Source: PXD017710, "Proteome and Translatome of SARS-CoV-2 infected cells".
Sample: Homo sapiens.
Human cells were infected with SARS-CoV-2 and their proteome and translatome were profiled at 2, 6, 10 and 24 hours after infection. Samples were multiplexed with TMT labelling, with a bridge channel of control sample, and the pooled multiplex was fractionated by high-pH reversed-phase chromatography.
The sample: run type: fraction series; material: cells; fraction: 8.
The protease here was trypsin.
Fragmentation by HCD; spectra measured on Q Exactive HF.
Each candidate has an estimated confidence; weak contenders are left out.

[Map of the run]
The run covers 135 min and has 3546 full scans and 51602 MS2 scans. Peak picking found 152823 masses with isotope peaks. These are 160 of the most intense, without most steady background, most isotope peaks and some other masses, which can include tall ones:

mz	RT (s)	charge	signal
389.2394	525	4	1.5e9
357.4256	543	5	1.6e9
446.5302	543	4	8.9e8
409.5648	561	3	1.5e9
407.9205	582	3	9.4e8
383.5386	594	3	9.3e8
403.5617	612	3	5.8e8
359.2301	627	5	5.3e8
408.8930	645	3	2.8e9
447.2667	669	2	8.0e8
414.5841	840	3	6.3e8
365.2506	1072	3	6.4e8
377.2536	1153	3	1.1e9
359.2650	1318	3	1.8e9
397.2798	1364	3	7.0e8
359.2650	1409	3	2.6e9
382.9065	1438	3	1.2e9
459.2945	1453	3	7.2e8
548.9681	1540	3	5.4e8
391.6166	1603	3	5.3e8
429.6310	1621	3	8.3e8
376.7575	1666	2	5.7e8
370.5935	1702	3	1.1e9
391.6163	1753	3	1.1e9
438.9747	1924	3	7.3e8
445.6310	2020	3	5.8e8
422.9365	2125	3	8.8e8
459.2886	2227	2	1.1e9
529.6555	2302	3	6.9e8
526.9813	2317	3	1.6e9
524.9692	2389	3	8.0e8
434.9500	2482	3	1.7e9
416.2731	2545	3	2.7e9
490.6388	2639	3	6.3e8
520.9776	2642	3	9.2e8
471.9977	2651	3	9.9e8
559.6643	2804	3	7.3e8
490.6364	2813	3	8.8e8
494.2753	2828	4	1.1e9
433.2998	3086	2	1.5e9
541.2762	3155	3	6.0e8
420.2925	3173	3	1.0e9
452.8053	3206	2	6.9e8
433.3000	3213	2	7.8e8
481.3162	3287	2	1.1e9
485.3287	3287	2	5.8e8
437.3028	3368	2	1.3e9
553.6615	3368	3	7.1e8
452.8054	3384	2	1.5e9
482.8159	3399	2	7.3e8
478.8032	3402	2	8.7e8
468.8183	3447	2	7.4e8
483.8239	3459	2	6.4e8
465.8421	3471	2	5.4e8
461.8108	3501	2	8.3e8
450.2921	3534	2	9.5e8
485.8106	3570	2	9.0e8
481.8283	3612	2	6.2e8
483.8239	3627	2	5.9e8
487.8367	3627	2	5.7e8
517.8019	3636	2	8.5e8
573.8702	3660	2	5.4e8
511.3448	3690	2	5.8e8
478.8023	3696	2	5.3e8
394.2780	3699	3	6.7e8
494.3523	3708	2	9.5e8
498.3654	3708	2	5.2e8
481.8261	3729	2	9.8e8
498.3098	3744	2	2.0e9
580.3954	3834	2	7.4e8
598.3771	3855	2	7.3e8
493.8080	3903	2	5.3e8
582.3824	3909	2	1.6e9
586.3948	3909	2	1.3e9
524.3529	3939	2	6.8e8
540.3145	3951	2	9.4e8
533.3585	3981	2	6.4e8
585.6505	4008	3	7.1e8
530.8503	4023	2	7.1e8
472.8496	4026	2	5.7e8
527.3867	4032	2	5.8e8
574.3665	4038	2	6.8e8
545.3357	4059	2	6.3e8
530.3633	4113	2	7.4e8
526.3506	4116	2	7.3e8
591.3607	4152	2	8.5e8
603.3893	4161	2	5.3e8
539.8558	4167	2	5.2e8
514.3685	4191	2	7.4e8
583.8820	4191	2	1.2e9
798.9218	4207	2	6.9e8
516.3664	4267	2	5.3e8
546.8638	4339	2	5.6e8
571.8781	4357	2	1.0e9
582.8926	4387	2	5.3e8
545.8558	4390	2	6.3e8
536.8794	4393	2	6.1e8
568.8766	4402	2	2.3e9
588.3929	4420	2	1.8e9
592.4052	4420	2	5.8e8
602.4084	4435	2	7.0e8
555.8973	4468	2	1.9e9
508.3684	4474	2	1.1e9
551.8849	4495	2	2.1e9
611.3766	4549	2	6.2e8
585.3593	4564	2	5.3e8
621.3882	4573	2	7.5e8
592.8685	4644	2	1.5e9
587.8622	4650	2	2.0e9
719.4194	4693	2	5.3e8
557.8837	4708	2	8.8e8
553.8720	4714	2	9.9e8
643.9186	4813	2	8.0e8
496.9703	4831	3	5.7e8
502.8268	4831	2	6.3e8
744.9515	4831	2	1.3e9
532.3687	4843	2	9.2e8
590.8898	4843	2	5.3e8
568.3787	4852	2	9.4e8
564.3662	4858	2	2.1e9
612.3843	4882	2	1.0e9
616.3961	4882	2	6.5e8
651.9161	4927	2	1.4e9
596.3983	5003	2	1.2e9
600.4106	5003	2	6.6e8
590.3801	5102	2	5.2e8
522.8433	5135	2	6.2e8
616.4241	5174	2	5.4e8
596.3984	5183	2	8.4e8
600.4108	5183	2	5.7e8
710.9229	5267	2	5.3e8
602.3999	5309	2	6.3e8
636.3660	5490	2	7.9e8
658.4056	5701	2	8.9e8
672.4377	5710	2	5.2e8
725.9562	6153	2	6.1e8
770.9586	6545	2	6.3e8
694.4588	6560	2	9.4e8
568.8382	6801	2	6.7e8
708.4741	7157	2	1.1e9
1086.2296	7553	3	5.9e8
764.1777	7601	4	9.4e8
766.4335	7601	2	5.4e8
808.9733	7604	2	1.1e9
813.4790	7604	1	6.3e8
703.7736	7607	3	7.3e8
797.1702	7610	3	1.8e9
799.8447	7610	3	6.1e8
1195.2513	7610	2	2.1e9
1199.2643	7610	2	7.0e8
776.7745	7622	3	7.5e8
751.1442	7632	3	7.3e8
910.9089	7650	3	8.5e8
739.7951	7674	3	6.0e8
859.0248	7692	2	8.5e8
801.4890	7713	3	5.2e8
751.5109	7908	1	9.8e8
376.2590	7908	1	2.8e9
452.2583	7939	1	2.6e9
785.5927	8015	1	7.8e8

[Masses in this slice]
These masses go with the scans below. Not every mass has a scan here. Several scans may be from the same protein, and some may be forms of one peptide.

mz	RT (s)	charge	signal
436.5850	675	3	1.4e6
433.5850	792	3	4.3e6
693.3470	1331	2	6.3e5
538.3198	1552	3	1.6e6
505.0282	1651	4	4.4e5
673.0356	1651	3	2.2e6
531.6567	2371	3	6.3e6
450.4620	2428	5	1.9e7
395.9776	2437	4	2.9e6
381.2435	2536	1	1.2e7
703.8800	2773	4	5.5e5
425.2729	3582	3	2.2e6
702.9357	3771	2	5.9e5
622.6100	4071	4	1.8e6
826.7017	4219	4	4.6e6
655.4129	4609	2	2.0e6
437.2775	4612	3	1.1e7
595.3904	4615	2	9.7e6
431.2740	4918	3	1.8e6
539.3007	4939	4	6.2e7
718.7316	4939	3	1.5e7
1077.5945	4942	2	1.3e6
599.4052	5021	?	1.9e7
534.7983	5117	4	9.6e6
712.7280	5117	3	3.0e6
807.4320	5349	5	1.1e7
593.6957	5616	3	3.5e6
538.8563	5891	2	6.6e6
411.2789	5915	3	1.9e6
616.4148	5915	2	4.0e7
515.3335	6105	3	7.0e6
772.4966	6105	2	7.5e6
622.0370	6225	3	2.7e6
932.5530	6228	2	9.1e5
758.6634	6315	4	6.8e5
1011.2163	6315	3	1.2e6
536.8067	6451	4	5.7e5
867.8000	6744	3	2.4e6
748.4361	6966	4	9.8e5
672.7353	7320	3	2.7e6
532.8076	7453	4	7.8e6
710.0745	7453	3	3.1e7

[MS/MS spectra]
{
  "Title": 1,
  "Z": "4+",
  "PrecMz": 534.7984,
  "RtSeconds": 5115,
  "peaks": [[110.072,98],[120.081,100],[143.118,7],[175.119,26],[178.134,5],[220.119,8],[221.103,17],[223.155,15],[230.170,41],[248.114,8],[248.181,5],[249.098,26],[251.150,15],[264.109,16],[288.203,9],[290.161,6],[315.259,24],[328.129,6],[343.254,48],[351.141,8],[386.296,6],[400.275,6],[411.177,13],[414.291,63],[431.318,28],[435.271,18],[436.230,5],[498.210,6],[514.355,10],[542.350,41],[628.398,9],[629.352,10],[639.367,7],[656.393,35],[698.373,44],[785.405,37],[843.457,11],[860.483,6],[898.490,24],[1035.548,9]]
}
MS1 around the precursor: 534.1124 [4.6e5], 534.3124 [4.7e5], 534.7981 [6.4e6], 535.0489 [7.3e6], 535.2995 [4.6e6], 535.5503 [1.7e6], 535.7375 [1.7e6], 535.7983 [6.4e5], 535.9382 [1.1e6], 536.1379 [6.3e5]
Peaks accounted for:
120.081,F immonium
110.072,H immonium
414.291,b2
343.254,b1
698.373,y6
230.170,cleaved tag
542.350,b3
785.405,y7
656.393,b4
175.119,y1
315.259,a1
898.490,y8
435.271,y3
264.109,int S(-18.01)GH
251.150,int HL
223.155,int HL-CO
411.177,int S(-18.01)GHF
843.457,b6-NH3
514.355,a3
629.352,y5
1035.548,y9
288.203,y2
628.398,a4
351.141,int SS(-18.01)GH
639.367,b4-NH3
386.296,a2
860.483,b6
436.230,int GLQH
Match: (+229.16)-IAQNFGLQHLSS(-18.01)GHFLR (confidence 0.85)

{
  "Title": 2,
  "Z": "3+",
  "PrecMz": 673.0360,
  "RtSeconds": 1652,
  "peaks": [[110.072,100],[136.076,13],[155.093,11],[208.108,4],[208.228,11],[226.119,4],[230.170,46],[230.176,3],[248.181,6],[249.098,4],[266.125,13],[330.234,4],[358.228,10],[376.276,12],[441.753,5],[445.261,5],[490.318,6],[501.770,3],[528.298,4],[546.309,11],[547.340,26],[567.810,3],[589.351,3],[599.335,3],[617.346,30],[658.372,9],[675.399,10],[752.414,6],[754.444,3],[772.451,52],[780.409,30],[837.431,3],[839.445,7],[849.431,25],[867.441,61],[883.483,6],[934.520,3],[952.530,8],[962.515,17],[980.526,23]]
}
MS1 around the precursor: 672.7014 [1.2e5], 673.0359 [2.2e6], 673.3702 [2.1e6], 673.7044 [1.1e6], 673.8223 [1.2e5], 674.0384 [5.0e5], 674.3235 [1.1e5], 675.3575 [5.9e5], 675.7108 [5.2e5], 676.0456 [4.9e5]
Peaks accounted for:
110.072,H immonium
867.441,b6
772.451,y5
230.170,cleaved tag
780.409,b5
617.346,b4
547.340,y3
849.431,b6-H2O
980.526,b7
962.515,b7-H2O
136.076,Y immonium
266.125,int HQ
376.276,y1
546.309,b3
675.399,y4
358.228,b1
658.372,y4-NH3
952.530,a7
839.445,a6
883.483,y6-NH3
490.318,y2
752.414,a5
445.261,b2
330.234,a1
226.119,int QP
528.298,b3-H2O
589.351,a4
599.335,b4-H2O
Match: (+229.16)-QSTAYSLHQPQGNK(+229.16) (confidence 0.99)

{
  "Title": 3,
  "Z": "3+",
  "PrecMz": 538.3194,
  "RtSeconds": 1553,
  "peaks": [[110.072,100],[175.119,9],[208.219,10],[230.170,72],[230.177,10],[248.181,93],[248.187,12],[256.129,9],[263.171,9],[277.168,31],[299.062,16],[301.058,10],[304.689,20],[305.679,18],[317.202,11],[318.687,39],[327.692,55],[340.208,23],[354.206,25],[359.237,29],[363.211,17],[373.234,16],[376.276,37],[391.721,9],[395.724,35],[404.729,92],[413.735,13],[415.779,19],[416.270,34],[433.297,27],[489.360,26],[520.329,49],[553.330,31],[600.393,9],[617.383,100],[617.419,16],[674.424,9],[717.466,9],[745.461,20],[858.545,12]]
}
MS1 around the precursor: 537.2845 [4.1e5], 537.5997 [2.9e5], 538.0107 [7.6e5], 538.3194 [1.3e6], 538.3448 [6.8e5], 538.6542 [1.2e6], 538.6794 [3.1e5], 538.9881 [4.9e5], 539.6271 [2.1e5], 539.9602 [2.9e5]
Peaks accounted for:
110.072,H immonium
617.383,y4
404.729,b6-H2O²⁺
230.170,cleaved tag
327.692,b4²⁺
520.329,y3
318.687,b4-H2O²⁺
376.276,y1
416.270,b2
553.330,b3
277.168,b3²⁺
433.297,y2
354.206,b5-H2O²⁺
363.211,b5²⁺
413.735,b6²⁺
317.202,b1
Match: (+229.16)-SVHTATAVPSGK(+229.16) (confidence 0.99)

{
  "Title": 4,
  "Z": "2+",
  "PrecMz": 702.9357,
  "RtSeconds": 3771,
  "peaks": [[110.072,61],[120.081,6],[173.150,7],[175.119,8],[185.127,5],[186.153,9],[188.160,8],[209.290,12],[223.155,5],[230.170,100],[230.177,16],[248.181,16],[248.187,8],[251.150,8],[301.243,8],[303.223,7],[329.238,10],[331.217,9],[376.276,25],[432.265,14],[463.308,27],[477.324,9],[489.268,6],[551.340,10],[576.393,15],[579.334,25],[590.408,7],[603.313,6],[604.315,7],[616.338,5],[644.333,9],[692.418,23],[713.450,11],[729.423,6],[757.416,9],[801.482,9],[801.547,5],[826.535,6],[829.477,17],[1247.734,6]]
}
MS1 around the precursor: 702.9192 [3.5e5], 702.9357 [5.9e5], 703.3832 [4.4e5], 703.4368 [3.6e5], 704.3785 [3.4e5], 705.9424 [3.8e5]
Peaks accounted for:
230.170,cleaved tag
110.072,H immonium
463.308,y2
376.276,y1
579.334,b3
692.418,b4
829.477,b5
576.393,y3
432.265,b2
713.450,y4
551.340,a3
801.482,a5
331.217,b1
251.150,int LH
303.223,a1
120.081,F immonium
826.535,y5
223.155,int LH-CO
Match: (+229.16)-TTFLHISK(+229.16) (confidence 0.99)

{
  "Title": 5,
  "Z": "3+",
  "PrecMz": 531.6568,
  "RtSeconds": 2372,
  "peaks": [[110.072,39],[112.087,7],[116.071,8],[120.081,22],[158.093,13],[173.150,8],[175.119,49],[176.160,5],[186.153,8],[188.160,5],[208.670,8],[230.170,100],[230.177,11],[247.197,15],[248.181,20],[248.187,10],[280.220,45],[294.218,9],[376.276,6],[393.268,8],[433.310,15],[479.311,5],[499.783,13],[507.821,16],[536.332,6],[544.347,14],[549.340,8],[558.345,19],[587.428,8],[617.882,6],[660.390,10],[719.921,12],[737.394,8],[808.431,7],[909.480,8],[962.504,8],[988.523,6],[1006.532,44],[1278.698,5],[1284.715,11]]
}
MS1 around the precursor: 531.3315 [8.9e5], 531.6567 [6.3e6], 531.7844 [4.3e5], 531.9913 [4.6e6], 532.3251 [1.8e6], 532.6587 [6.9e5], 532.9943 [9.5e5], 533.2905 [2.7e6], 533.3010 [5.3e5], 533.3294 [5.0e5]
Peaks accounted for:
230.170,cleaved tag
175.119,y1
1006.532,y10
120.081,F immonium
558.345,b7²⁺
507.821,b6²⁺
158.093,y1-NH3
660.390,b9²⁺
294.218,b1²⁺
549.340,b7-H2O²⁺
393.268,b3²⁺
909.480,y9
737.394,y7
587.428,b1
808.431,y8
112.087,R-NH3 immonium
988.523,y10-H2O
479.311,b5²⁺
Match: (+229.16)-K(+229.16)PTATGTFGVR (confidence 0.99)

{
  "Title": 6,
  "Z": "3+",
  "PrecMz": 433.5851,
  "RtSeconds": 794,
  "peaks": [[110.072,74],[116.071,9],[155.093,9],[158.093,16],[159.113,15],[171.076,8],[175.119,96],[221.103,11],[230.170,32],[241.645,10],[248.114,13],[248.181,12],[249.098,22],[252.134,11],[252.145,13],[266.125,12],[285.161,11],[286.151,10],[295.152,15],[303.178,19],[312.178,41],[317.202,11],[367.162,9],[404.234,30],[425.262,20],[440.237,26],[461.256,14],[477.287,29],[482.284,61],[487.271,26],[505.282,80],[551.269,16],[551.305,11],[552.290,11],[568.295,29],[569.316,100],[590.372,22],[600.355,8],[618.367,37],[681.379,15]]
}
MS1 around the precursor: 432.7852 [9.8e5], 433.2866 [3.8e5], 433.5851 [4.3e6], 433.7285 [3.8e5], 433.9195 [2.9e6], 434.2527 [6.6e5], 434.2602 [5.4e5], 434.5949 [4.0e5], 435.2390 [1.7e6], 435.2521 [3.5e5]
Peaks accounted for:
175.119,y1
505.282,b3
110.072,H immonium
618.367,b4
230.170,cleaved tag
404.234,b2
568.295,y4
477.287,a3
487.271,b3-H2O
440.237,y3
590.372,a4
303.178,y2
551.269,y4-NH3
158.093,y1-NH3
681.379,y5
266.125,int QH
317.202,b1
286.151,y2-NH3
600.355,b4-H2O
Match: (+229.16)-SSTLIQHQR (confidence 0.90) or (+229.16)-SSTLLQHQR (confidence 0.05)
Mass alone cannot separate the I and L versions.

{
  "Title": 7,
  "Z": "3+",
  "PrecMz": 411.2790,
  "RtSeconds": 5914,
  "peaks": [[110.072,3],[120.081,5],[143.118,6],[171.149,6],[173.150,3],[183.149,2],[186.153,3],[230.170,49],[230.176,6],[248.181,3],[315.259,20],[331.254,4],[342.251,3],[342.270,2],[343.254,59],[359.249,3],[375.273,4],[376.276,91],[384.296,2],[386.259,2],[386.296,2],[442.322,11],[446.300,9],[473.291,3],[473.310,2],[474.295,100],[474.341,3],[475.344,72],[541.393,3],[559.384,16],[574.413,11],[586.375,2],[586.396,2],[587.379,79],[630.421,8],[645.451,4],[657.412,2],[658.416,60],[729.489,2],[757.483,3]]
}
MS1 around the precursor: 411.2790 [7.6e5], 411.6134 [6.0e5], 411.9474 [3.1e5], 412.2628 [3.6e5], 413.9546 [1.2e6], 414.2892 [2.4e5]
Peaks accounted for:
474.295,b2
376.276,y1
587.379,b3
475.344,y2
658.416,b4
343.254,b1
230.170,cleaved tag
315.259,a1
559.384,a3
574.413,y3
446.300,a2
630.421,a4
645.451,y4
757.483,b5
359.249,y1-NH3
729.489,a5
Match: (+229.16)-LMLAVVK(+229.16) (confidence 0.99)

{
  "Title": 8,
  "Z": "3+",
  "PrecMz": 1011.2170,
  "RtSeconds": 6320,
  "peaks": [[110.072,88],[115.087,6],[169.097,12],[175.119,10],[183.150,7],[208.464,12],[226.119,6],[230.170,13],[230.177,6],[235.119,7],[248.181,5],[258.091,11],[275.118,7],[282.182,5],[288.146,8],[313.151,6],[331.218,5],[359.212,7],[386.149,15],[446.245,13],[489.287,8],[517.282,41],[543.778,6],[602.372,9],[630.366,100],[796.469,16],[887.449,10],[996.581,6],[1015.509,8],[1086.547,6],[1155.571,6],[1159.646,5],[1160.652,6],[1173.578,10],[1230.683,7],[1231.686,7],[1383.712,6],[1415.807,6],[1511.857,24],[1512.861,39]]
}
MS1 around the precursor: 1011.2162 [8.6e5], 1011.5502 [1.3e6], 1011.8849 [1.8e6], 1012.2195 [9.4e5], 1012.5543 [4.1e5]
Peaks accounted for:
630.366,b4
110.072,H immonium
517.282,b3
1512.861,y14 isotope
1511.857,y14
796.469,y7
386.149,int PC(+57.02)Q
230.170,cleaved tag
446.245,b2
169.097,int PA
258.091,int PC(+57.02)
1173.578,b9
887.449,b6
175.119,y1
602.372,a4
489.287,a3
1015.509,b7
1231.686,y11 isotope
1230.683,y11
359.212,b1
235.119,int HP
1155.571,b9-H2O
313.151,int PQS
1383.712,b11
996.581,y9
1160.652,y10 isotope
226.119,int PQ
1086.547,b8
282.182,int ALP
331.218,a1
1159.646,y10
Match: (+229.16)-ESALPC(+57.02)QASPLHPALAYSLPQSPIVR (confidence 0.99)

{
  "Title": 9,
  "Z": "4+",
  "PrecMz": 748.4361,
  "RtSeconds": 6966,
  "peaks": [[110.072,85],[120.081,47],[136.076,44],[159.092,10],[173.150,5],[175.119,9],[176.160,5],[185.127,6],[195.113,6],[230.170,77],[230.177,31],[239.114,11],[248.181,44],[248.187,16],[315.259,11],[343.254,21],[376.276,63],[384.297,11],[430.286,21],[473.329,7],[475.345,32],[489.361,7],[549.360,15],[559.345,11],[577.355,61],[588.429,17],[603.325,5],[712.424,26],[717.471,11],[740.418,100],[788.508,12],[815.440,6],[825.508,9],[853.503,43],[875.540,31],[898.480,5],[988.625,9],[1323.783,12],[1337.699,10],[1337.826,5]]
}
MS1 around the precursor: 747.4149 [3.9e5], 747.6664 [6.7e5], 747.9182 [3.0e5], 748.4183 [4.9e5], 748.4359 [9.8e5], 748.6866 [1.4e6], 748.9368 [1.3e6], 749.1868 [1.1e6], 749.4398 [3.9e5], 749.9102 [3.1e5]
Peaks accounted for:
740.418,b4
110.072,H immonium
230.170,cleaved tag
376.276,y1
577.355,b3
120.081,F immonium
136.076,Y immonium
853.503,b5
475.345,y2
875.540,y6
712.424,a4
343.254,b1
430.286,b2
588.429,y3
549.360,a3
1323.783,y10
788.508,y5
315.259,a1
717.471,y4
239.114,int TH
559.345,b3-H2O
825.508,a5
988.625,y7
195.113,int PP
Match: (+229.16)-ISFYIPPPATHTLPTHLSAEIVK(+229.16) (confidence 0.99)

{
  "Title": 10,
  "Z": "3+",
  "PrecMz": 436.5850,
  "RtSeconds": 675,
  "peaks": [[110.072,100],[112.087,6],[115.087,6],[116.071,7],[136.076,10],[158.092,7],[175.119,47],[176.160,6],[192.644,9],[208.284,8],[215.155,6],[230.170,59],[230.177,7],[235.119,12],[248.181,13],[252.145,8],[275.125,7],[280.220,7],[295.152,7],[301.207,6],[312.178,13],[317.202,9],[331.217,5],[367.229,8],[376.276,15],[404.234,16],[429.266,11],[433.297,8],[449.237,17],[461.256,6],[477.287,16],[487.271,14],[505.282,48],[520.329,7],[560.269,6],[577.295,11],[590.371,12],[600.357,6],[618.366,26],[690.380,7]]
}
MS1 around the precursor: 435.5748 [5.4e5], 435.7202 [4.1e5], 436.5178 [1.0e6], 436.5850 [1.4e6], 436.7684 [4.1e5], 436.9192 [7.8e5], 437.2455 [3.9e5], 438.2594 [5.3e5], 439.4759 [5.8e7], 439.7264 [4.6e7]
Peaks accounted for:
110.072,H immonium
230.170,cleaved tag
505.282,b3
175.119,y1
618.366,b4
449.237,y3
477.287,a3
404.234,b2
487.271,b3-H2O
312.178,y2
590.371,a4
577.295,y4
317.202,b1
275.125,int HH
158.092,y1-NH3
295.152,y2-NH3
690.380,y5
560.269,y4-NH3
600.357,b4-H2O
112.087,R-NH3 immonium
Match: (+229.16)-SSTLLQHHR (confidence 0.99)

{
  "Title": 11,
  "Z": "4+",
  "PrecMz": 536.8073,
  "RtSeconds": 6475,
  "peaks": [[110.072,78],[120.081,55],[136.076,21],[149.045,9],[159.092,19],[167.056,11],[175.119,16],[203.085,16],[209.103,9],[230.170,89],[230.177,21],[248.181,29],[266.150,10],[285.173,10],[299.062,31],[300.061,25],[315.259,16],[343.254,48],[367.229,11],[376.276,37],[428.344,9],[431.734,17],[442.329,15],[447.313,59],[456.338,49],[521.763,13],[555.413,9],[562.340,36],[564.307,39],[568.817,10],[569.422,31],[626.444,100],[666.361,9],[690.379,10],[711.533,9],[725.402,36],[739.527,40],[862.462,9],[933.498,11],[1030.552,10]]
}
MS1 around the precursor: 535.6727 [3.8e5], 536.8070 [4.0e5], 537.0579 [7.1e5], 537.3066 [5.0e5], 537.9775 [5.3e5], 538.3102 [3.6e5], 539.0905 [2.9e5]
Peaks accounted for:
626.444,b4
230.170,cleaved tag
110.072,H immonium
447.313,y2
456.338,b2
343.254,b1
739.527,b5
564.307,y8²⁺
376.276,y1
562.340,y3
725.402,y4
569.422,b3
136.076,Y immonium
431.734,y5²⁺
315.259,a1
933.498,y6
266.150,int PPA
1030.552,y7
711.533,a5
862.462,y5
428.344,a2
209.103,int AH
Match: (+229.16)-LILGLMM(+15.99)PPAHYDAK(+229.16) (confidence 0.50) or (+229.16)-LILGLM(+15.99)MPPAHYDAK(+229.16) (confidence 0.45)
The fragments leave the site open.

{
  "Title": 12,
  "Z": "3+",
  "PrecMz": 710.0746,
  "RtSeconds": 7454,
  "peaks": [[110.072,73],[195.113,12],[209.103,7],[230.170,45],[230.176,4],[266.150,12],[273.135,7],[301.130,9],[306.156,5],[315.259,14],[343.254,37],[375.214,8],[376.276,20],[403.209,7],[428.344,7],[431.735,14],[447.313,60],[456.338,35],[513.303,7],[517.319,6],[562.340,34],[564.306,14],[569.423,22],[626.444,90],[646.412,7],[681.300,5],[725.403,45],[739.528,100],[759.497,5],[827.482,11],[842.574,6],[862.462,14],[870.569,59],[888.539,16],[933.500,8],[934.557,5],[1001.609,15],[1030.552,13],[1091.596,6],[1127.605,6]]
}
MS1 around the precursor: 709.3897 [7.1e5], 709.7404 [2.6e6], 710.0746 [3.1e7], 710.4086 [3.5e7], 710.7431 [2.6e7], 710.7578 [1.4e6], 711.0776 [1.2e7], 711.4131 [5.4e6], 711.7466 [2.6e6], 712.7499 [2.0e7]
Peaks accounted for:
739.528,b5
626.444,b4
110.072,H immonium
447.313,y2
870.569,b6
725.403,y4
230.170,cleaved tag
343.254,b1
456.338,b2
562.340,y3
569.423,b3
376.276,y1
1001.609,b7
564.306,y8²⁺
315.259,a1
431.735,y5²⁺
862.462,y5
1030.552,y7
266.150,int PPA
195.113,int PP
301.130,int HY
933.500,y6
209.103,int AH
273.135,int HY-CO
428.344,a2
403.209,int PPAH
842.574,a6
1127.605,y8
681.300,int PPAHYD
306.156,int PAH
Match: (+229.16)-LILGLMMPPAHYDAK(+229.16) (confidence 0.99)

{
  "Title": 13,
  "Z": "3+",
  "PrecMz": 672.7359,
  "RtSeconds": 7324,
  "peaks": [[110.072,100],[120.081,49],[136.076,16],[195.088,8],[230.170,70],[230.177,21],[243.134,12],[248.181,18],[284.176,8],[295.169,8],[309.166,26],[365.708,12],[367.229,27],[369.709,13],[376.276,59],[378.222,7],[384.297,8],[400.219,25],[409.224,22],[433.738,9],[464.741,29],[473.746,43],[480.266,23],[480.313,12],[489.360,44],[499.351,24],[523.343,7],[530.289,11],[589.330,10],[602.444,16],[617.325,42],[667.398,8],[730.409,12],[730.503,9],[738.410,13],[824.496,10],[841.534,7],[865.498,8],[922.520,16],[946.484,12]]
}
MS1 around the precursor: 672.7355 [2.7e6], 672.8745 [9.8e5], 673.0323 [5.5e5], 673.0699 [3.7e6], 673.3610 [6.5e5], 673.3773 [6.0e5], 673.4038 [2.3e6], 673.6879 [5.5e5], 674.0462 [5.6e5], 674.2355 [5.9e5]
Peaks accounted for:
110.072,H immonium
230.170,cleaved tag
376.276,y1
489.360,y2
473.746,b6²⁺
617.325,b3
464.741,b6-H2O²⁺
309.166,b3²⁺
400.219,b5-H2O²⁺
480.266,b2
409.224,b5²⁺
136.076,Y immonium
602.444,y3
365.708,b4²⁺
730.409,b4
946.484,b6
243.134,int EL
530.289,b7²⁺
589.330,a3
730.503,y4
841.534,y5-NH3
Match: (+229.16)-SYHLSELVQQILK(+229.16) (confidence 0.99)

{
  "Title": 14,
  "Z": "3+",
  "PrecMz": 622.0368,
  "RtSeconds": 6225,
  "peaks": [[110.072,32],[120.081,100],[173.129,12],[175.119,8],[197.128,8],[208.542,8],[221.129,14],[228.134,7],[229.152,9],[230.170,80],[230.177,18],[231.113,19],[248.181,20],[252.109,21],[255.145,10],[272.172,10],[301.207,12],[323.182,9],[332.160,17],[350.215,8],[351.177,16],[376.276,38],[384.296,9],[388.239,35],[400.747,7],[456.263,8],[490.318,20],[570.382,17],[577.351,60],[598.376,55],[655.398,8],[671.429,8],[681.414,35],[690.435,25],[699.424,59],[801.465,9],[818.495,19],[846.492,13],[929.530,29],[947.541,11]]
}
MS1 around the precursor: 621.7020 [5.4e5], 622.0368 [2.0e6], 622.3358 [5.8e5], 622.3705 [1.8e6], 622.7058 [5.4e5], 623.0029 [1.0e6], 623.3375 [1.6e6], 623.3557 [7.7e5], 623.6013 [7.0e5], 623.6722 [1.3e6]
Peaks accounted for:
120.081,F immonium
230.170,cleaved tag
577.351,y3
699.424,b5
598.376,b4
376.276,y1
388.239,b2
681.414,b5-H2O
929.530,b7-H2O
690.435,y4
490.318,y2
818.495,y5
570.382,a4
846.492,b6
301.207,b1
947.541,b7
801.465,y5-NH3
671.429,a5
400.747,y5-H2O²⁺
228.134,int VQ
Match: (+229.16)-ASPLTFTVQLSNK(+229.16) (confidence 0.99)

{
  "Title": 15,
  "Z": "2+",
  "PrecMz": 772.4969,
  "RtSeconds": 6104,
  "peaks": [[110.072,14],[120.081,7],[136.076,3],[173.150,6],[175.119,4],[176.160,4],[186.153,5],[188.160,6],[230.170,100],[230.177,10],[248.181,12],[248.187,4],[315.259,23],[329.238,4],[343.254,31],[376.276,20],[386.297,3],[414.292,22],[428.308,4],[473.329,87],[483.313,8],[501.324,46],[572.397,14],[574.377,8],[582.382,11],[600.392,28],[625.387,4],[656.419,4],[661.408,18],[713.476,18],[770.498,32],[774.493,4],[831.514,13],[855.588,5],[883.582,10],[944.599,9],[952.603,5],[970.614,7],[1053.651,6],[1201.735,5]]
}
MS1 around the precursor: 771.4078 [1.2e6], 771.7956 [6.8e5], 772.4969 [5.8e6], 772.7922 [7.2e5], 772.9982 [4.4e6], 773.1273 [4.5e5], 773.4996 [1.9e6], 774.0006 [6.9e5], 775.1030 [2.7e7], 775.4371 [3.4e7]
Peaks accounted for:
230.170,cleaved tag
473.329,y2
501.324,b3
770.498,b6
343.254,b1
600.392,b4
315.259,a1
414.292,b2
376.276,y1
713.476,b5
661.408,y4
572.397,a4
831.514,y6
582.382,b4-H2O
883.582,b7
944.599,y7
574.377,y3
483.313,b3-H2O
970.614,b8
1053.651,b9-H2O
952.603,b8-H2O
855.588,a7
1201.735,y10
774.493,y5
386.297,a2
Match: (+229.16)-IASVLGISTPK(+229.16) (confidence 0.99)

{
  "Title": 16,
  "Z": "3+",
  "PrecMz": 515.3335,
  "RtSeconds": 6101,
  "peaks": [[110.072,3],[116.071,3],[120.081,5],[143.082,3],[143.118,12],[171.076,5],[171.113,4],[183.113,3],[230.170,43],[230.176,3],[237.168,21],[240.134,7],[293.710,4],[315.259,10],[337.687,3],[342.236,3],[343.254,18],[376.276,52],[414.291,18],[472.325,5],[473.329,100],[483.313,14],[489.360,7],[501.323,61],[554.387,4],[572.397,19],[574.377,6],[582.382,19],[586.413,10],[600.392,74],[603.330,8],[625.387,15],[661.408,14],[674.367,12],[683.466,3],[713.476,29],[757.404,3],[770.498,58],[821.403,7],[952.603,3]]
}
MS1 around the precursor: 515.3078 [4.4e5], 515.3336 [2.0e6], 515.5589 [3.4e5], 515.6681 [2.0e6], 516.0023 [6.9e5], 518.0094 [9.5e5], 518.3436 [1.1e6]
The same neutral mass as scan 15, in a different charge state and at about the same time. Recurring here: scan 15's b3, b4, b5, b6, y1, y2, y3 and y4.
Peaks accounted for:
473.329,y2
600.392,b4
501.323,b3
770.498,b6
376.276,y1
230.170,cleaved tag
713.476,b5
237.168,y2²⁺
582.382,b4-H2O
572.397,a4
414.291,b2
343.254,b1
483.313,b3-H2O
661.408,y4
143.118,int LG-CO
315.259,a1
574.377,y3
171.113,int LG
952.603,b8-H2O
Match: (+229.16)-IASVLGISTPK(+229.16) (confidence 0.99)

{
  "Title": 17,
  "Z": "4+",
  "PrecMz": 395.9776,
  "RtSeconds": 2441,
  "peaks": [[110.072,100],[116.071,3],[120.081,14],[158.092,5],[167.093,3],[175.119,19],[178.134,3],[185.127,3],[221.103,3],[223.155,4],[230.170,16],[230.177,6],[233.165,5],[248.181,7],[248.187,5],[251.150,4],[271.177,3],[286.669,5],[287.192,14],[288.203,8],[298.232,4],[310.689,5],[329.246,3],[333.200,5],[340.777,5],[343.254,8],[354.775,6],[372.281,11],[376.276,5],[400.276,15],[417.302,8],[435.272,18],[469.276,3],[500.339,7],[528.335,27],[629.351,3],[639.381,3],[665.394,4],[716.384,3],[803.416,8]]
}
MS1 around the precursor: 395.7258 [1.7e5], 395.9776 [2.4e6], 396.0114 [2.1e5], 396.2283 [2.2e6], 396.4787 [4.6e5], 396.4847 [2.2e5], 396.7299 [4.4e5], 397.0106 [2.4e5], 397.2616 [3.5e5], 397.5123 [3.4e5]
Compared with scan 1, the neutral mass is about 555.28 Da lighter. The peaks in common include scan 1's y1, y2, y3 and y5.
Peaks accounted for:
110.072,H immonium
528.335,b3
175.119,y1
435.272,y3
230.170,cleaved tag
400.276,b2
120.081,F immonium
287.192,b1
372.281,a2
288.203,y2
803.416,y7
500.339,a3
286.669,y4²⁺
333.200,b4²⁺
158.092,y1-NH3
665.394,b4
251.150,int HL
223.155,int HL-CO
629.351,y5
716.384,y6
271.177,y2-NH3
Match: (+229.16)-GLQHLSSGHFLR (confidence 0.99)

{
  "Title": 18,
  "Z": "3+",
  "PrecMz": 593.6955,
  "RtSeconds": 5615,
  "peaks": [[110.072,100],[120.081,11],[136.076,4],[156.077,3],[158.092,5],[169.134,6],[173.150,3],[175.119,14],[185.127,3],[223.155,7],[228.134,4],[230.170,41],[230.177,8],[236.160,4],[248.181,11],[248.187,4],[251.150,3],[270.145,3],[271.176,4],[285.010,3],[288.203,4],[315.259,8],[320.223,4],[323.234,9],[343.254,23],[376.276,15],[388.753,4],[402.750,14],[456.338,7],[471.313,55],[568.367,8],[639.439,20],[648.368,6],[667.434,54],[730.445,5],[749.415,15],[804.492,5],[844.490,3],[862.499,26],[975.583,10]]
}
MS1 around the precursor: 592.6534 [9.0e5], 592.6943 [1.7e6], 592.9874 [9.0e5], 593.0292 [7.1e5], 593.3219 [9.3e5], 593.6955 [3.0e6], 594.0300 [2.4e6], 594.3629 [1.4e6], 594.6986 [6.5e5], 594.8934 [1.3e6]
Peaks accounted for:
110.072,H immonium
471.313,b2
667.434,b4
230.170,cleaved tag
862.499,y8
343.254,b1
639.439,a4
749.415,y7
175.119,y1
402.750,b5²⁺
975.583,y9
315.259,a1
568.367,b3
223.155,int HI-CO
648.368,y6
804.492,b5
158.092,y1-NH3
288.203,y2
271.176,y2-NH3
251.150,int HI
844.490,y8-H2O
Match: (+229.16)-IQPVHILTSVSSLR (confidence 0.99)

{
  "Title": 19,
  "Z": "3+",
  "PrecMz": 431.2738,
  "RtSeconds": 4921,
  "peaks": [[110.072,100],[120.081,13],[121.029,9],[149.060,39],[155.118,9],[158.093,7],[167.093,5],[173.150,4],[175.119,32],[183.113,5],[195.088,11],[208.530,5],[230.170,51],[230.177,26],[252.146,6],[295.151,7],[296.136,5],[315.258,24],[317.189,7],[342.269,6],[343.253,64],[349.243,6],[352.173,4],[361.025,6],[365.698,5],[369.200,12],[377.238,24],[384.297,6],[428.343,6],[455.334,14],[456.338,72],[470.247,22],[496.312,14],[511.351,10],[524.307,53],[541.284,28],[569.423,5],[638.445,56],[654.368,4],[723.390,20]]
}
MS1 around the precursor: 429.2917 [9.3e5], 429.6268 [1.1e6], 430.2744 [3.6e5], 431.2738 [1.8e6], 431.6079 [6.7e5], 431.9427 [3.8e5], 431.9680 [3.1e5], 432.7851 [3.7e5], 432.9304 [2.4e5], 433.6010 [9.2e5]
Peaks accounted for:
110.072,H immonium
456.338,b2
343.253,b1
638.445,b4
230.170,cleaved tag
175.119,y1
541.284,y5
315.258,a1
470.247,y4
723.390,y7
369.200,y3
195.088,int GH
155.118,int IS(-18.01)-CO
158.093,y1-NH3
317.189,y9³⁺
295.151,y2-NH3
428.343,a2
569.423,b3
183.113,int IS(-18.01)
167.093,int GH-CO
296.136,int TGH
352.173,y3-NH3
654.368,y6
Match: (+229.16)-ILIS(-18.01)LATGHR (confidence 0.90)

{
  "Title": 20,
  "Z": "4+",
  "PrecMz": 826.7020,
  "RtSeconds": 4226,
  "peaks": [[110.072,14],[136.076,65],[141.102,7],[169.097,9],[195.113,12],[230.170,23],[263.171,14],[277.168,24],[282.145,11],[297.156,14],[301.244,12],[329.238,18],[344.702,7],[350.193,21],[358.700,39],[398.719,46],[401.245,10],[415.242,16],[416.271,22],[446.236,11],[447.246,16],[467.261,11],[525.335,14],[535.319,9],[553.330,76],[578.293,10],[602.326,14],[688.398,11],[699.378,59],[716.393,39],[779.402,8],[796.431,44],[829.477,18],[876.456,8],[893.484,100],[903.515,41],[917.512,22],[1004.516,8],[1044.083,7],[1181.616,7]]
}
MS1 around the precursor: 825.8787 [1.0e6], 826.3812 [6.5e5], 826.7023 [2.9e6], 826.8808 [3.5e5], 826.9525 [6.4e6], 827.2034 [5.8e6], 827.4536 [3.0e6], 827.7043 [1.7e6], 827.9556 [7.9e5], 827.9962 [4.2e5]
Peaks accounted for:
893.484,y9
553.330,b3
136.076,Y immonium
699.378,y7
398.719,y8²⁺
796.431,y8
716.393,b4
358.700,b4²⁺
277.168,b3²⁺
230.170,cleaved tag
416.271,b2
917.512,b15²⁺
350.193,y7²⁺
829.477,b5
329.238,b1
415.242,b5²⁺
447.246,y9²⁺
297.156,int PAQ
525.335,a3
602.326,y6
110.072,H immonium
195.113,int PP
301.244,a1
282.145,int PPS
688.398,a4
446.236,y4
578.293,int PPSPAQ
169.097,int PA
535.319,b3-H2O
876.456,y9-NH3
779.402,y8-NH3
1004.516,y10-NH3
141.102,int PA-CO
1181.616,y24²⁺
Match: (+229.16)-VSHYIINSSGPRPPVPPSPAQPPPGVSPSR (confidence 0.90)

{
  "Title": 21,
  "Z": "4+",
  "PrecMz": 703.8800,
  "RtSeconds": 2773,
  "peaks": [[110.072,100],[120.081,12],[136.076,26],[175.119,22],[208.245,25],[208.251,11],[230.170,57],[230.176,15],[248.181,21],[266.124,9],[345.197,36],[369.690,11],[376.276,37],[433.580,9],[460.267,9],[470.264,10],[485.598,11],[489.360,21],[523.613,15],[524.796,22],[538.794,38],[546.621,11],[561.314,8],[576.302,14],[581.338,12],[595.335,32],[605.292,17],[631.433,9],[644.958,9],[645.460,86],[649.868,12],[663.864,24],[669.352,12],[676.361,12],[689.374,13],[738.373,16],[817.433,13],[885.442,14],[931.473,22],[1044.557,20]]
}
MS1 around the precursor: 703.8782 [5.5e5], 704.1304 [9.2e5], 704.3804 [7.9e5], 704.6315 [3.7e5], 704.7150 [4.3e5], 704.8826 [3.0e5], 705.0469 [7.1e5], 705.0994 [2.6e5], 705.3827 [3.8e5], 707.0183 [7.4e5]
Peaks accounted for:
110.072,H immonium
230.170,cleaved tag
538.794,b7²⁺
345.197,b1
595.335,b8²⁺
663.864,b9²⁺
175.119,y1
931.473,y7
1044.557,y8
523.613,b11³⁺
817.433,y6
689.374,y5
485.598,b10³⁺
470.264,b6²⁺
266.124,int HQ
460.267,y3
561.314,y4
Match: (+229.16)-DQRPVNHLHQNSLLNQQTWVR (confidence 0.99)

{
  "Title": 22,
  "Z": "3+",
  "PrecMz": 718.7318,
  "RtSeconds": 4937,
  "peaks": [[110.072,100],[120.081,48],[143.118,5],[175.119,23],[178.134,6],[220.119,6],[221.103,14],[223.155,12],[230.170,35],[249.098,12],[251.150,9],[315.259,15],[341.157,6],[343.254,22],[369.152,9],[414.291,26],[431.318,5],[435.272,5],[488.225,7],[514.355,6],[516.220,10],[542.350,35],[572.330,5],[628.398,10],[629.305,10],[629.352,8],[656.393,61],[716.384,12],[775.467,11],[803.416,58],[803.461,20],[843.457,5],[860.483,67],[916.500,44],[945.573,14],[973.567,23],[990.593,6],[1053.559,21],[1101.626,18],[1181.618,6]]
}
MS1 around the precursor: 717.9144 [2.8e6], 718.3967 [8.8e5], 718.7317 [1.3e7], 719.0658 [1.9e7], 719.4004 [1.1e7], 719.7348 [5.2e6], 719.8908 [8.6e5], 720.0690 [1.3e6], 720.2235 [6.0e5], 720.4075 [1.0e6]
Relative to scan 1, this peptide measures about 18.01 Da heavier. Shared peaks include scan 1's b1, b2, b3, b4, b6, y1, y3 and y5. Moved by the same mass: that scan's y6 to 716.384, y7 to 803.416, y8 to 916.500, y9 to 1053.559.
Peaks accounted for:
110.072,H immonium
860.483,b6
656.393,b4
803.416,y7
120.081,F immonium
916.500,y8
230.170,cleaved tag
542.350,b3
414.291,b2
973.567,b7
175.119,y1
343.254,b1
1053.559,y9
803.461,b5
1101.626,b8
315.259,a1
945.573,a7
223.155,int HL-CO
716.384,y6
775.467,a5
628.398,a4
369.152,int SSGH
251.150,int HL
629.352,y5
1181.618,y10
514.355,a3
572.330,y4
435.272,y3
843.457,b6-NH3
Match: (+229.16)-IAQNFGLQHLSSGHFLR (confidence 0.99)

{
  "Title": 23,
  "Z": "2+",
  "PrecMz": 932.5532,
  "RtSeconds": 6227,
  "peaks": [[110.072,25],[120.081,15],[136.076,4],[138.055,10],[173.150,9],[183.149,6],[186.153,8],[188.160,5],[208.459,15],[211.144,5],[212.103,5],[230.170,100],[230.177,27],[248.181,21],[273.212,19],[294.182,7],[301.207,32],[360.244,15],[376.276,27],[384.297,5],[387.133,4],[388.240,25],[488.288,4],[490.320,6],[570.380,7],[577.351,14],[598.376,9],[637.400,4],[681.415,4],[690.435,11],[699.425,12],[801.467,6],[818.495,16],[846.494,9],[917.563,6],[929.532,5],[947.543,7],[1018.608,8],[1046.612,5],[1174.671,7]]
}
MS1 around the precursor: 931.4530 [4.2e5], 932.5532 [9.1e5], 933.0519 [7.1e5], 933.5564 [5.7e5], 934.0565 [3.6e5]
The same neutral mass as scan 14, at another charge and at about the same time. Shared peaks include that scan's b5, b6, b7, y1, y2, y3, y4 and y5.
Peaks accounted for:
230.170,cleaved tag
301.207,b1
376.276,y1
388.240,b2
273.212,a1
818.495,y5
120.081,F immonium
360.244,a2
577.351,y3
699.425,b5
690.435,y4
598.376,b4
846.494,b6
1018.608,y7
1174.671,b9
947.543,b7
570.380,a4
183.149,int PL-CO
917.563,y6
801.467,y5-NH3
490.320,y2
211.144,int PL
929.532,b7-H2O
1046.612,b8
681.415,b5-H2O
Match: (+229.16)-ASPLTFTVQLSNK(+229.16) (confidence 0.99)

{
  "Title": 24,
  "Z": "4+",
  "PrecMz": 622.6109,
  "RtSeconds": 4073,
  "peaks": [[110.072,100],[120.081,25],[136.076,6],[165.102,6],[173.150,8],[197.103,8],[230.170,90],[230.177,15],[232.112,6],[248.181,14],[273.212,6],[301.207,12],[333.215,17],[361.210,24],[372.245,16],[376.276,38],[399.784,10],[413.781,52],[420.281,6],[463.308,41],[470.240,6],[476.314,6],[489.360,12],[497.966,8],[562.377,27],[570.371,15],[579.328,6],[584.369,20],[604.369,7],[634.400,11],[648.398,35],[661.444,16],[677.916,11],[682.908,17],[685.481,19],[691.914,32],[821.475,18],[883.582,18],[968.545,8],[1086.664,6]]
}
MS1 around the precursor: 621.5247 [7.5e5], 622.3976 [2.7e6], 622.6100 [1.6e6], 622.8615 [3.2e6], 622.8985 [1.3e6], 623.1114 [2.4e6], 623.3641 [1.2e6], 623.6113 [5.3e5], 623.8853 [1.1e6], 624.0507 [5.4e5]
Peaks accounted for:
110.072,H immonium
230.170,cleaved tag
413.781,b4²⁺
463.308,y2
376.276,y1
648.398,b8²⁺
691.914,b9²⁺
562.377,y3
120.081,F immonium
584.369,b7²⁺
821.475,y5
682.908,b9-H2O²⁺
661.444,y4
372.245,b2
301.207,b1
968.545,y6
470.240,int PPFQ
273.212,a1
Match: (+229.16)-AAPK(+229.16)PPFQSHFC(+57.02)VVSK(+229.16) (confidence 0.99)

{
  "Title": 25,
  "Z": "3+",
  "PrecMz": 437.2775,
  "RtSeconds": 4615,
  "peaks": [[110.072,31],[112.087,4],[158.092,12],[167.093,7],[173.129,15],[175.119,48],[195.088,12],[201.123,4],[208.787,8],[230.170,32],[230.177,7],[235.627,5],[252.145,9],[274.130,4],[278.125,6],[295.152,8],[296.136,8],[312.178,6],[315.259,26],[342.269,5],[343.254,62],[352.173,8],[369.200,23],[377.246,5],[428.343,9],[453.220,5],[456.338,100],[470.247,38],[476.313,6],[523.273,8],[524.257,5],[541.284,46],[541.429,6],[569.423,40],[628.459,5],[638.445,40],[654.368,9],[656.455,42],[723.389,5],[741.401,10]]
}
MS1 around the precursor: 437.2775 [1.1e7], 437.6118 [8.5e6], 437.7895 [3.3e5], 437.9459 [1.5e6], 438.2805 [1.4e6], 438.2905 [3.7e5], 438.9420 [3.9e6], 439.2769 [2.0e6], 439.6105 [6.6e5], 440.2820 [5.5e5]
Against scan 19, this peptide measures about 18.01 Da heavier. The peaks in common include that scan's b1, b2, b3, y1, y3, y4, y5 and y6. Moved by the same mass: scan 19's b4 to 656.455, y7 to 741.401.
Peaks accounted for:
456.338,b2
343.254,b1
175.119,y1
541.284,y5
656.455,b4
569.423,b3
638.445,b4-H2O
470.247,y4
230.170,cleaved tag
110.072,H immonium
315.259,a1
369.200,y3
173.129,int IS-CO
195.088,int GH
158.092,y1-NH3
741.401,y7
654.368,y6
428.343,a2
352.173,y3-NH3
523.273,y5-H2O
296.136,int TGH
295.152,y2-NH3
167.093,int GH-CO
278.125,int TGH-H2O
312.178,y2
541.429,a3
524.257,y5-NH3
723.389,y7-H2O
235.627,y4²⁺
453.220,y4-NH3
628.459,a4
112.087,R-NH3 immonium
201.123,int IS
Match: (+229.16)-ILISLATGHR (confidence 0.99)

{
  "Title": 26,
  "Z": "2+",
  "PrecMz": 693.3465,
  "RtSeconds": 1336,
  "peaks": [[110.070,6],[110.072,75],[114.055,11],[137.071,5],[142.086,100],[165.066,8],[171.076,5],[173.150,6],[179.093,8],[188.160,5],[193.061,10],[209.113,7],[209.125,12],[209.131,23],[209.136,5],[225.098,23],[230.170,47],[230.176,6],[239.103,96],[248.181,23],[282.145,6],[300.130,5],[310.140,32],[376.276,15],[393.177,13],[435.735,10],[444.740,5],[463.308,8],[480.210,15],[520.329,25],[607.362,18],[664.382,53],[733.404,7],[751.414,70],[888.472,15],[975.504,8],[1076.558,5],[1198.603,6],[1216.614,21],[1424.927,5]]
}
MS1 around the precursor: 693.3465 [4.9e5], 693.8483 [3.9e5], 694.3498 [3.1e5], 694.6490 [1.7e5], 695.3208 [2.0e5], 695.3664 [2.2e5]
Peaks accounted for: none
Match: none found

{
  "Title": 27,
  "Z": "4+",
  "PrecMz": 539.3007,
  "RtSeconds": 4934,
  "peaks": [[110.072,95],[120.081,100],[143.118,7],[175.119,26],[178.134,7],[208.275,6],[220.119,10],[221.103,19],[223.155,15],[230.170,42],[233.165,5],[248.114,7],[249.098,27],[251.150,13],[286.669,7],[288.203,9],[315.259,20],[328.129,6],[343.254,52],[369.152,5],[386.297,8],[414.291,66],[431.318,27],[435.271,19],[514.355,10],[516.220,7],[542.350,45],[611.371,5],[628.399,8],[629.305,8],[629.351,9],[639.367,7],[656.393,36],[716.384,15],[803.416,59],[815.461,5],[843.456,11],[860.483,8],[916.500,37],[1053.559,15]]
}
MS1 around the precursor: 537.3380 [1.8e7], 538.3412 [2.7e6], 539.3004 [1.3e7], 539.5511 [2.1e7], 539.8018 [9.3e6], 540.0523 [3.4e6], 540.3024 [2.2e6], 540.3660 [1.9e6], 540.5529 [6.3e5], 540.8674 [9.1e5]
The same neutral mass as scan 22, at another charge and at about the same time. Shared peaks include that scan's b6, y1, y3, y5, y6, y7, y8 and y9.
Peaks accounted for:
120.081,F immonium
110.072,H immonium
414.291,b2
803.416,y7
343.254,b1
542.350,b3
230.170,cleaved tag
916.500,y8
656.393,b4
175.119,y1
315.259,a1
435.271,y3
223.155,int HL-CO
716.384,y6
1053.559,y9
251.150,int HL
843.456,b6-NH3
514.355,a3
288.203,y2
629.351,y5
628.399,a4
860.483,b6
386.297,a2
639.367,b4-NH3
286.669,y4²⁺
369.152,int SSGH
Match: (+229.16)-IAQNFGLQHLSSGHFLR (confidence 0.99)

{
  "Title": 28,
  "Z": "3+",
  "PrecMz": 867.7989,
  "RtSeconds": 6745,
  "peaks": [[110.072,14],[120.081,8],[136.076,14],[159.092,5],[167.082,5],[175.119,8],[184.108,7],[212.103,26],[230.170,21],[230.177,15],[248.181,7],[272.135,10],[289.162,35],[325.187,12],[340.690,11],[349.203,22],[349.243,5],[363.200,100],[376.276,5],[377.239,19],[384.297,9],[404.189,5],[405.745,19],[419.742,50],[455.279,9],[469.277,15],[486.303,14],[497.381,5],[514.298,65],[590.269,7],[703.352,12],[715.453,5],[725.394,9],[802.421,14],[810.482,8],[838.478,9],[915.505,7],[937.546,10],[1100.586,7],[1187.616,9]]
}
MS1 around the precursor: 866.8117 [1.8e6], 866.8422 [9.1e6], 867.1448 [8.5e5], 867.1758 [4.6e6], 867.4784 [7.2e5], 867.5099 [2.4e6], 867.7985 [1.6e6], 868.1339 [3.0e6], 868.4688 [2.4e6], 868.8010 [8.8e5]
Peaks accounted for:
363.200,b4²⁺
514.298,b2
419.742,b5²⁺
289.162,y2
212.103,int PN
230.170,cleaved tag
377.239,b1
469.277,b6²⁺
110.072,H immonium
486.303,a2
136.076,Y immonium
802.421,y6
703.352,y5
325.187,int PNL
937.546,b6
272.135,y2-NH3
725.394,b4
838.478,b5
1187.616,y10
175.119,y1
810.482,a5
120.081,F immonium
184.108,int PN-CO
1100.586,y9
915.505,y7
590.269,y4
349.243,a1
404.189,y3
159.092,W immonium
Match: (+229.16)-FHPNLVVGGTYSGQIVLWDNR (confidence 0.99)

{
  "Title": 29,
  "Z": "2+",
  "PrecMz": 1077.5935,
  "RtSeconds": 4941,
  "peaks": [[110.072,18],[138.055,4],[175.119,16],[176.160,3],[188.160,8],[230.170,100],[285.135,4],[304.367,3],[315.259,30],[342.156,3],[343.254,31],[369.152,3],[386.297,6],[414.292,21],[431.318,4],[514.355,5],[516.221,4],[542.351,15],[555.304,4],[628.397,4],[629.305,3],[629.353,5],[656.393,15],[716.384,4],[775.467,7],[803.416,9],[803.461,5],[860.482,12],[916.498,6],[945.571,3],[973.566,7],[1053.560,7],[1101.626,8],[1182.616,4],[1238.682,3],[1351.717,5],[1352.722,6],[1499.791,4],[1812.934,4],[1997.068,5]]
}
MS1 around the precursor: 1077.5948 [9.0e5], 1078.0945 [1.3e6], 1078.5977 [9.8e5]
Same neutral mass as scan 22, in a different charge state and at about the same time. Recurring here: that scan's b7, b8, y1, y5, y6, y7, y8 and y9.
Peaks accounted for:
230.170,cleaved tag
343.254,b1
315.259,a1
414.292,b2
110.072,H immonium
175.119,y1
542.351,b3
656.393,b4
860.482,b6
803.416,y7
1101.626,b8
775.467,a5
973.566,b7
1053.560,y9
1352.722,y12 isotope
386.297,a2
916.498,y8
1351.717,y12
629.353,y5
803.461,b5
514.355,a3
716.384,y6
285.135,int HF
628.397,a4
555.304,y4-NH3
369.152,int SSGH
1238.682,b9
342.156,int GHF
945.571,a7
Match: (+229.16)-IAQNFGLQHLSSGHFLR (confidence 0.99)

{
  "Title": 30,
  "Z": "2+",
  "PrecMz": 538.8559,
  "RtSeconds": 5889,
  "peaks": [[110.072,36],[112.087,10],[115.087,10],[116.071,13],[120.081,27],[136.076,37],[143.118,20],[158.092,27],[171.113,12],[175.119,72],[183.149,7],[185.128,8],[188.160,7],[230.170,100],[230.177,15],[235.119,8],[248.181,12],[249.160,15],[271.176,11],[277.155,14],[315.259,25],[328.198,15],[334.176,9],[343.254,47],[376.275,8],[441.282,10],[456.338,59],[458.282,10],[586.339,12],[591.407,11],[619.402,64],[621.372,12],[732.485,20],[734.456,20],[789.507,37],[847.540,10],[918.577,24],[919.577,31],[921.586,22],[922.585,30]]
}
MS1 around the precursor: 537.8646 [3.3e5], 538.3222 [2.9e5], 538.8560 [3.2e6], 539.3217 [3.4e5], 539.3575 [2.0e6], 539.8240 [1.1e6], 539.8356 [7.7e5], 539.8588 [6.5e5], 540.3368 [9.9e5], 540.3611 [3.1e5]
Peaks accounted for:
230.170,cleaved tag
175.119,y1
619.402,b3
456.338,b2
343.254,b1
136.076,Y immonium
789.507,b5
158.092,y1-NH3
315.259,a1
143.118,int LG-CO
732.485,b4
734.456,y6
249.160,int LY-CO
328.198,y3-NH3
277.155,int LY
171.113,int LG
621.372,y5
271.176,y2-NH3
591.407,a3
441.282,y4-NH3
112.087,R-NH3 immonium
334.176,int YLG
Match: (+229.16)-LLYLGIR (confidence 0.99)

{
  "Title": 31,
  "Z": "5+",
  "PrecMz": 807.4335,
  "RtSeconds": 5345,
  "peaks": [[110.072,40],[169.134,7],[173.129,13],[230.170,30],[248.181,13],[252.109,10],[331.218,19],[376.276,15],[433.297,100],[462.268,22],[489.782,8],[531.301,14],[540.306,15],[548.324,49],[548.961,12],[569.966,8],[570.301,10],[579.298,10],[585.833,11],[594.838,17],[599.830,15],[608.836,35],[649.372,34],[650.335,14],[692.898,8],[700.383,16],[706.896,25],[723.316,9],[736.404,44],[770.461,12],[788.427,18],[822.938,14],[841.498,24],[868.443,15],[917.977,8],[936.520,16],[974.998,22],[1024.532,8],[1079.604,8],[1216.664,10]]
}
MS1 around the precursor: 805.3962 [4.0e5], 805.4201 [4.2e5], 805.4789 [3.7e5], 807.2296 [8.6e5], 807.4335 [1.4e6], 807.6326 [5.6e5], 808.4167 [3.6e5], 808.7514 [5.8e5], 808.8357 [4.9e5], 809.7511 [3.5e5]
Peaks accounted for:
433.297,y2
548.324,y3
736.404,y5
110.072,H immonium
608.836,b10²⁺
649.372,y4
230.170,cleaved tag
706.896,b12²⁺
841.498,b7
974.998,b16²⁺
331.218,b1
788.427,b13²⁺
936.520,y7
868.443,b14²⁺
376.276,y1
540.306,b9²⁺
599.830,b10-H2O²⁺
650.335,b16³⁺
531.301,y3-NH3
770.461,b6
579.298,b14³⁺
1216.664,b10
252.109,int HN
1079.604,b9
917.977,b15²⁺
489.782,b8²⁺
1024.532,b17²⁺
Match: (+229.16)-TPLSAAAHTHPVYC(+57.02)VNVVGTQNAHNLISISTDGK(+229.16) at M+2 (confidence 0.50) or (+229.16)-TPLSAAAHTHPVYC(+57.02)VNVVGTQNAHNLITVSTDGK(+229.16) at M+2 (confidence 0.50)
Different peptides fit this precursor.

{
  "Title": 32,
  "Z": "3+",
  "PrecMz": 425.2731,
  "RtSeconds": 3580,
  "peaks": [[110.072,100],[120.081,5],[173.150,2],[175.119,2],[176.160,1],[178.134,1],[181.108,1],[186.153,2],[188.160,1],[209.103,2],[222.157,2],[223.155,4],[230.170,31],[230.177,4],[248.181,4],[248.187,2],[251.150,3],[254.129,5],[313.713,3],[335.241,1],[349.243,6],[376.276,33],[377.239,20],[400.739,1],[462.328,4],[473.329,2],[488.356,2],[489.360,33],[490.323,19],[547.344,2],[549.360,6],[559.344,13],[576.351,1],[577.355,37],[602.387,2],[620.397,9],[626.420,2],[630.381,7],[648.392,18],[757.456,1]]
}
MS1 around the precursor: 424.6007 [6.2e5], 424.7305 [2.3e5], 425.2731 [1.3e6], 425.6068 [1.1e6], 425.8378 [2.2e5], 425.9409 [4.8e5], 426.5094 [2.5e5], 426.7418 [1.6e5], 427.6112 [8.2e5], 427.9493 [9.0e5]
Peaks accounted for:
110.072,H immonium
577.355,b3
376.276,y1
489.360,y2
230.170,cleaved tag
377.239,b1
490.323,b2
648.392,b4
559.344,b3-H2O
620.397,a4
630.381,b4-H2O
349.243,a1
549.360,a3
120.081,F immonium
223.155,int HL-CO
462.328,a2
313.713,y3²⁺
251.150,int HL
626.420,y3
209.103,int AH
181.108,int AH-CO
Match: (+229.16)-FLSAHLK(+229.16) (confidence 0.99)

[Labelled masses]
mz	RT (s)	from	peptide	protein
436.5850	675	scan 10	(+229.16)-SSTLLQHHR	ZNF768
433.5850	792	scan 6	(+229.16)-SSTLIQHQR	ZNF768 (or a close relative)
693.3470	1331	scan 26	unknown	-
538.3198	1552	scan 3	(+229.16)-SVHTATAVPSGK(+229.16)	POLA1
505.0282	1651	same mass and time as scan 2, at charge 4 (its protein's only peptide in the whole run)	(+229.16)-QSTAYSLHQPQGNK(+229.16)	ASAP2 (rests on one peptide)
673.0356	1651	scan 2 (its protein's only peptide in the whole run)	(+229.16)-QSTAYSLHQPQGNK(+229.16)	ASAP2 (rests on one peptide)
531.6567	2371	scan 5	(+229.16)-K(+229.16)PTATGTFGVR	ARHGAP21
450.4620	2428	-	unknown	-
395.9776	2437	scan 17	(+229.16)-GLQHLSSGHFLR	AK4
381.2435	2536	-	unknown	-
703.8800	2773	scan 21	(+229.16)-DQRPVNHLHQNSLLNQQTWVR	ARHGAP21
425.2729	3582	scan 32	(+229.16)-FLSAHLK(+229.16)	ARHGAP21
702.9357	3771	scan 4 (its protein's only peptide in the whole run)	(+229.16)-TTFLHISK(+229.16)	AGPAT2 (rests on one peptide)
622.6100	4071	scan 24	(+229.16)-AAPK(+229.16)PPFQSHFC(+57.02)VVSK(+229.16)	POLA1
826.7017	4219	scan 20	(+229.16)-VSHYIINSSGPRPPVPPSPAQPPPGVSPSR	CRK
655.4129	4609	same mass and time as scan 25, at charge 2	(+229.16)-ILISLATGHR	ANXA6
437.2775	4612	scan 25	(+229.16)-ILISLATGHR	ANXA6
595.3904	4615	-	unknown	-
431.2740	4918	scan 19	(+229.16)-ILIS(-18.01)LATGHR	ANXA6
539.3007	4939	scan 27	(+229.16)-IAQNFGLQHLSSGHFLR	AK4
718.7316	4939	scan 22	(+229.16)-IAQNFGLQHLSSGHFLR	AK4
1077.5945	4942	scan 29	(+229.16)-IAQNFGLQHLSSGHFLR	AK4
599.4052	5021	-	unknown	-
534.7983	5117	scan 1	(+229.16)-IAQNFGLQHLSS(-18.01)GHFLR	AK4
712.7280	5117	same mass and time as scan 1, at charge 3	(+229.16)-IAQNFGLQHLSS(-18.01)GHFLR	AK4
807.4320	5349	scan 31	(+229.16)-TPLSAAAHTHPVYC(+57.02)VNVVGTQNAHNLISISTDGK(+229.16) at M+2 (only a guess)	DYNC1I2, if the peptide is right
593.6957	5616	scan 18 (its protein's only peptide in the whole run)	(+229.16)-IQPVHILTSVSSLR	EZH2 (rests on one peptide)
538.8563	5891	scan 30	(+229.16)-LLYLGIR	OPA3
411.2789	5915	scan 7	(+229.16)-LMLAVVK(+229.16)	ANXA6
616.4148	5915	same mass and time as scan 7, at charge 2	(+229.16)-LMLAVVK(+229.16)	ANXA6
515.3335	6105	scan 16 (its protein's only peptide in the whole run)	(+229.16)-IASVLGISTPK(+229.16)	FAM177A1 (rests on one peptide)
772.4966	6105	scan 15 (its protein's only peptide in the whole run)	(+229.16)-IASVLGISTPK(+229.16)	FAM177A1 (rests on one peptide)
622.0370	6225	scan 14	(+229.16)-ASPLTFTVQLSNK(+229.16)	POLA1
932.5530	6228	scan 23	(+229.16)-ASPLTFTVQLSNK(+229.16)	POLA1
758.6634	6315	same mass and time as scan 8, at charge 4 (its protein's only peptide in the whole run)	(+229.16)-ESALPC(+57.02)QASPLHPALAYSLPQSPIVR	GLMP (rests on one peptide)
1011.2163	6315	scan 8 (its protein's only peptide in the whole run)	(+229.16)-ESALPC(+57.02)QASPLHPALAYSLPQSPIVR	GLMP (rests on one peptide)
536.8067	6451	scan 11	(+229.16)-LILGLMM(+15.99)PPAHYDAK(+229.16) (site uncertain)	ANXA6
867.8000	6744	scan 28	(+229.16)-FHPNLVVGGTYSGQIVLWDNR	DYNC1I2 (or a close relative)
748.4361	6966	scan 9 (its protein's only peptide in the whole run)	(+229.16)-ISFYIPPPATHTLPTHLSAEIVK(+229.16)	GNL3L (rests on one peptide)
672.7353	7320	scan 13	(+229.16)-SYHLSELVQQILK(+229.16)	POLA1
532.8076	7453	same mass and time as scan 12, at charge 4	(+229.16)-LILGLMMPPAHYDAK(+229.16)	ANXA6
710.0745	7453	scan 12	(+229.16)-LILGLMMPPAHYDAK(+229.16)	ANXA6

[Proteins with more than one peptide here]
- Scans 1, 17, 22, 27 and 29: 2 peptides of Adenylate kinase 4, mitochondrial (AK4, P27144). These scans cover residues 25-41 of its 223 residues.
- Scans 3, 13, 14, 23 and 24: 4 peptides of DNA polymerase alpha catalytic subunit (POLA1, P09884). These scans cover residues 195-206, 573-588, 705-717 and 1317-1329 of its 1462 residues.
- Scans 5, 21 and 32: 3 peptides of Rho GTPase-activating protein 21 (ARHGAP21, Q5T5U3). These scans cover residues 648-668, 1138-1148 and 1276-1282 of its 1958 residues.
- Scans 6 and 10: 2 peptides of Zinc finger protein 768 (ZNF768, Q9H5H4). These scans cover residues 469-477 and 497-505 of its 540 residues. 1 of the peptides could also come from a close relative.
- Scans 7, 11, 12, 19 and 25: 3 peptides of Annexin A6 (ANXA6, P08133). These scans cover residues 241-247, 428-442 and 500-509 of its 673 residues.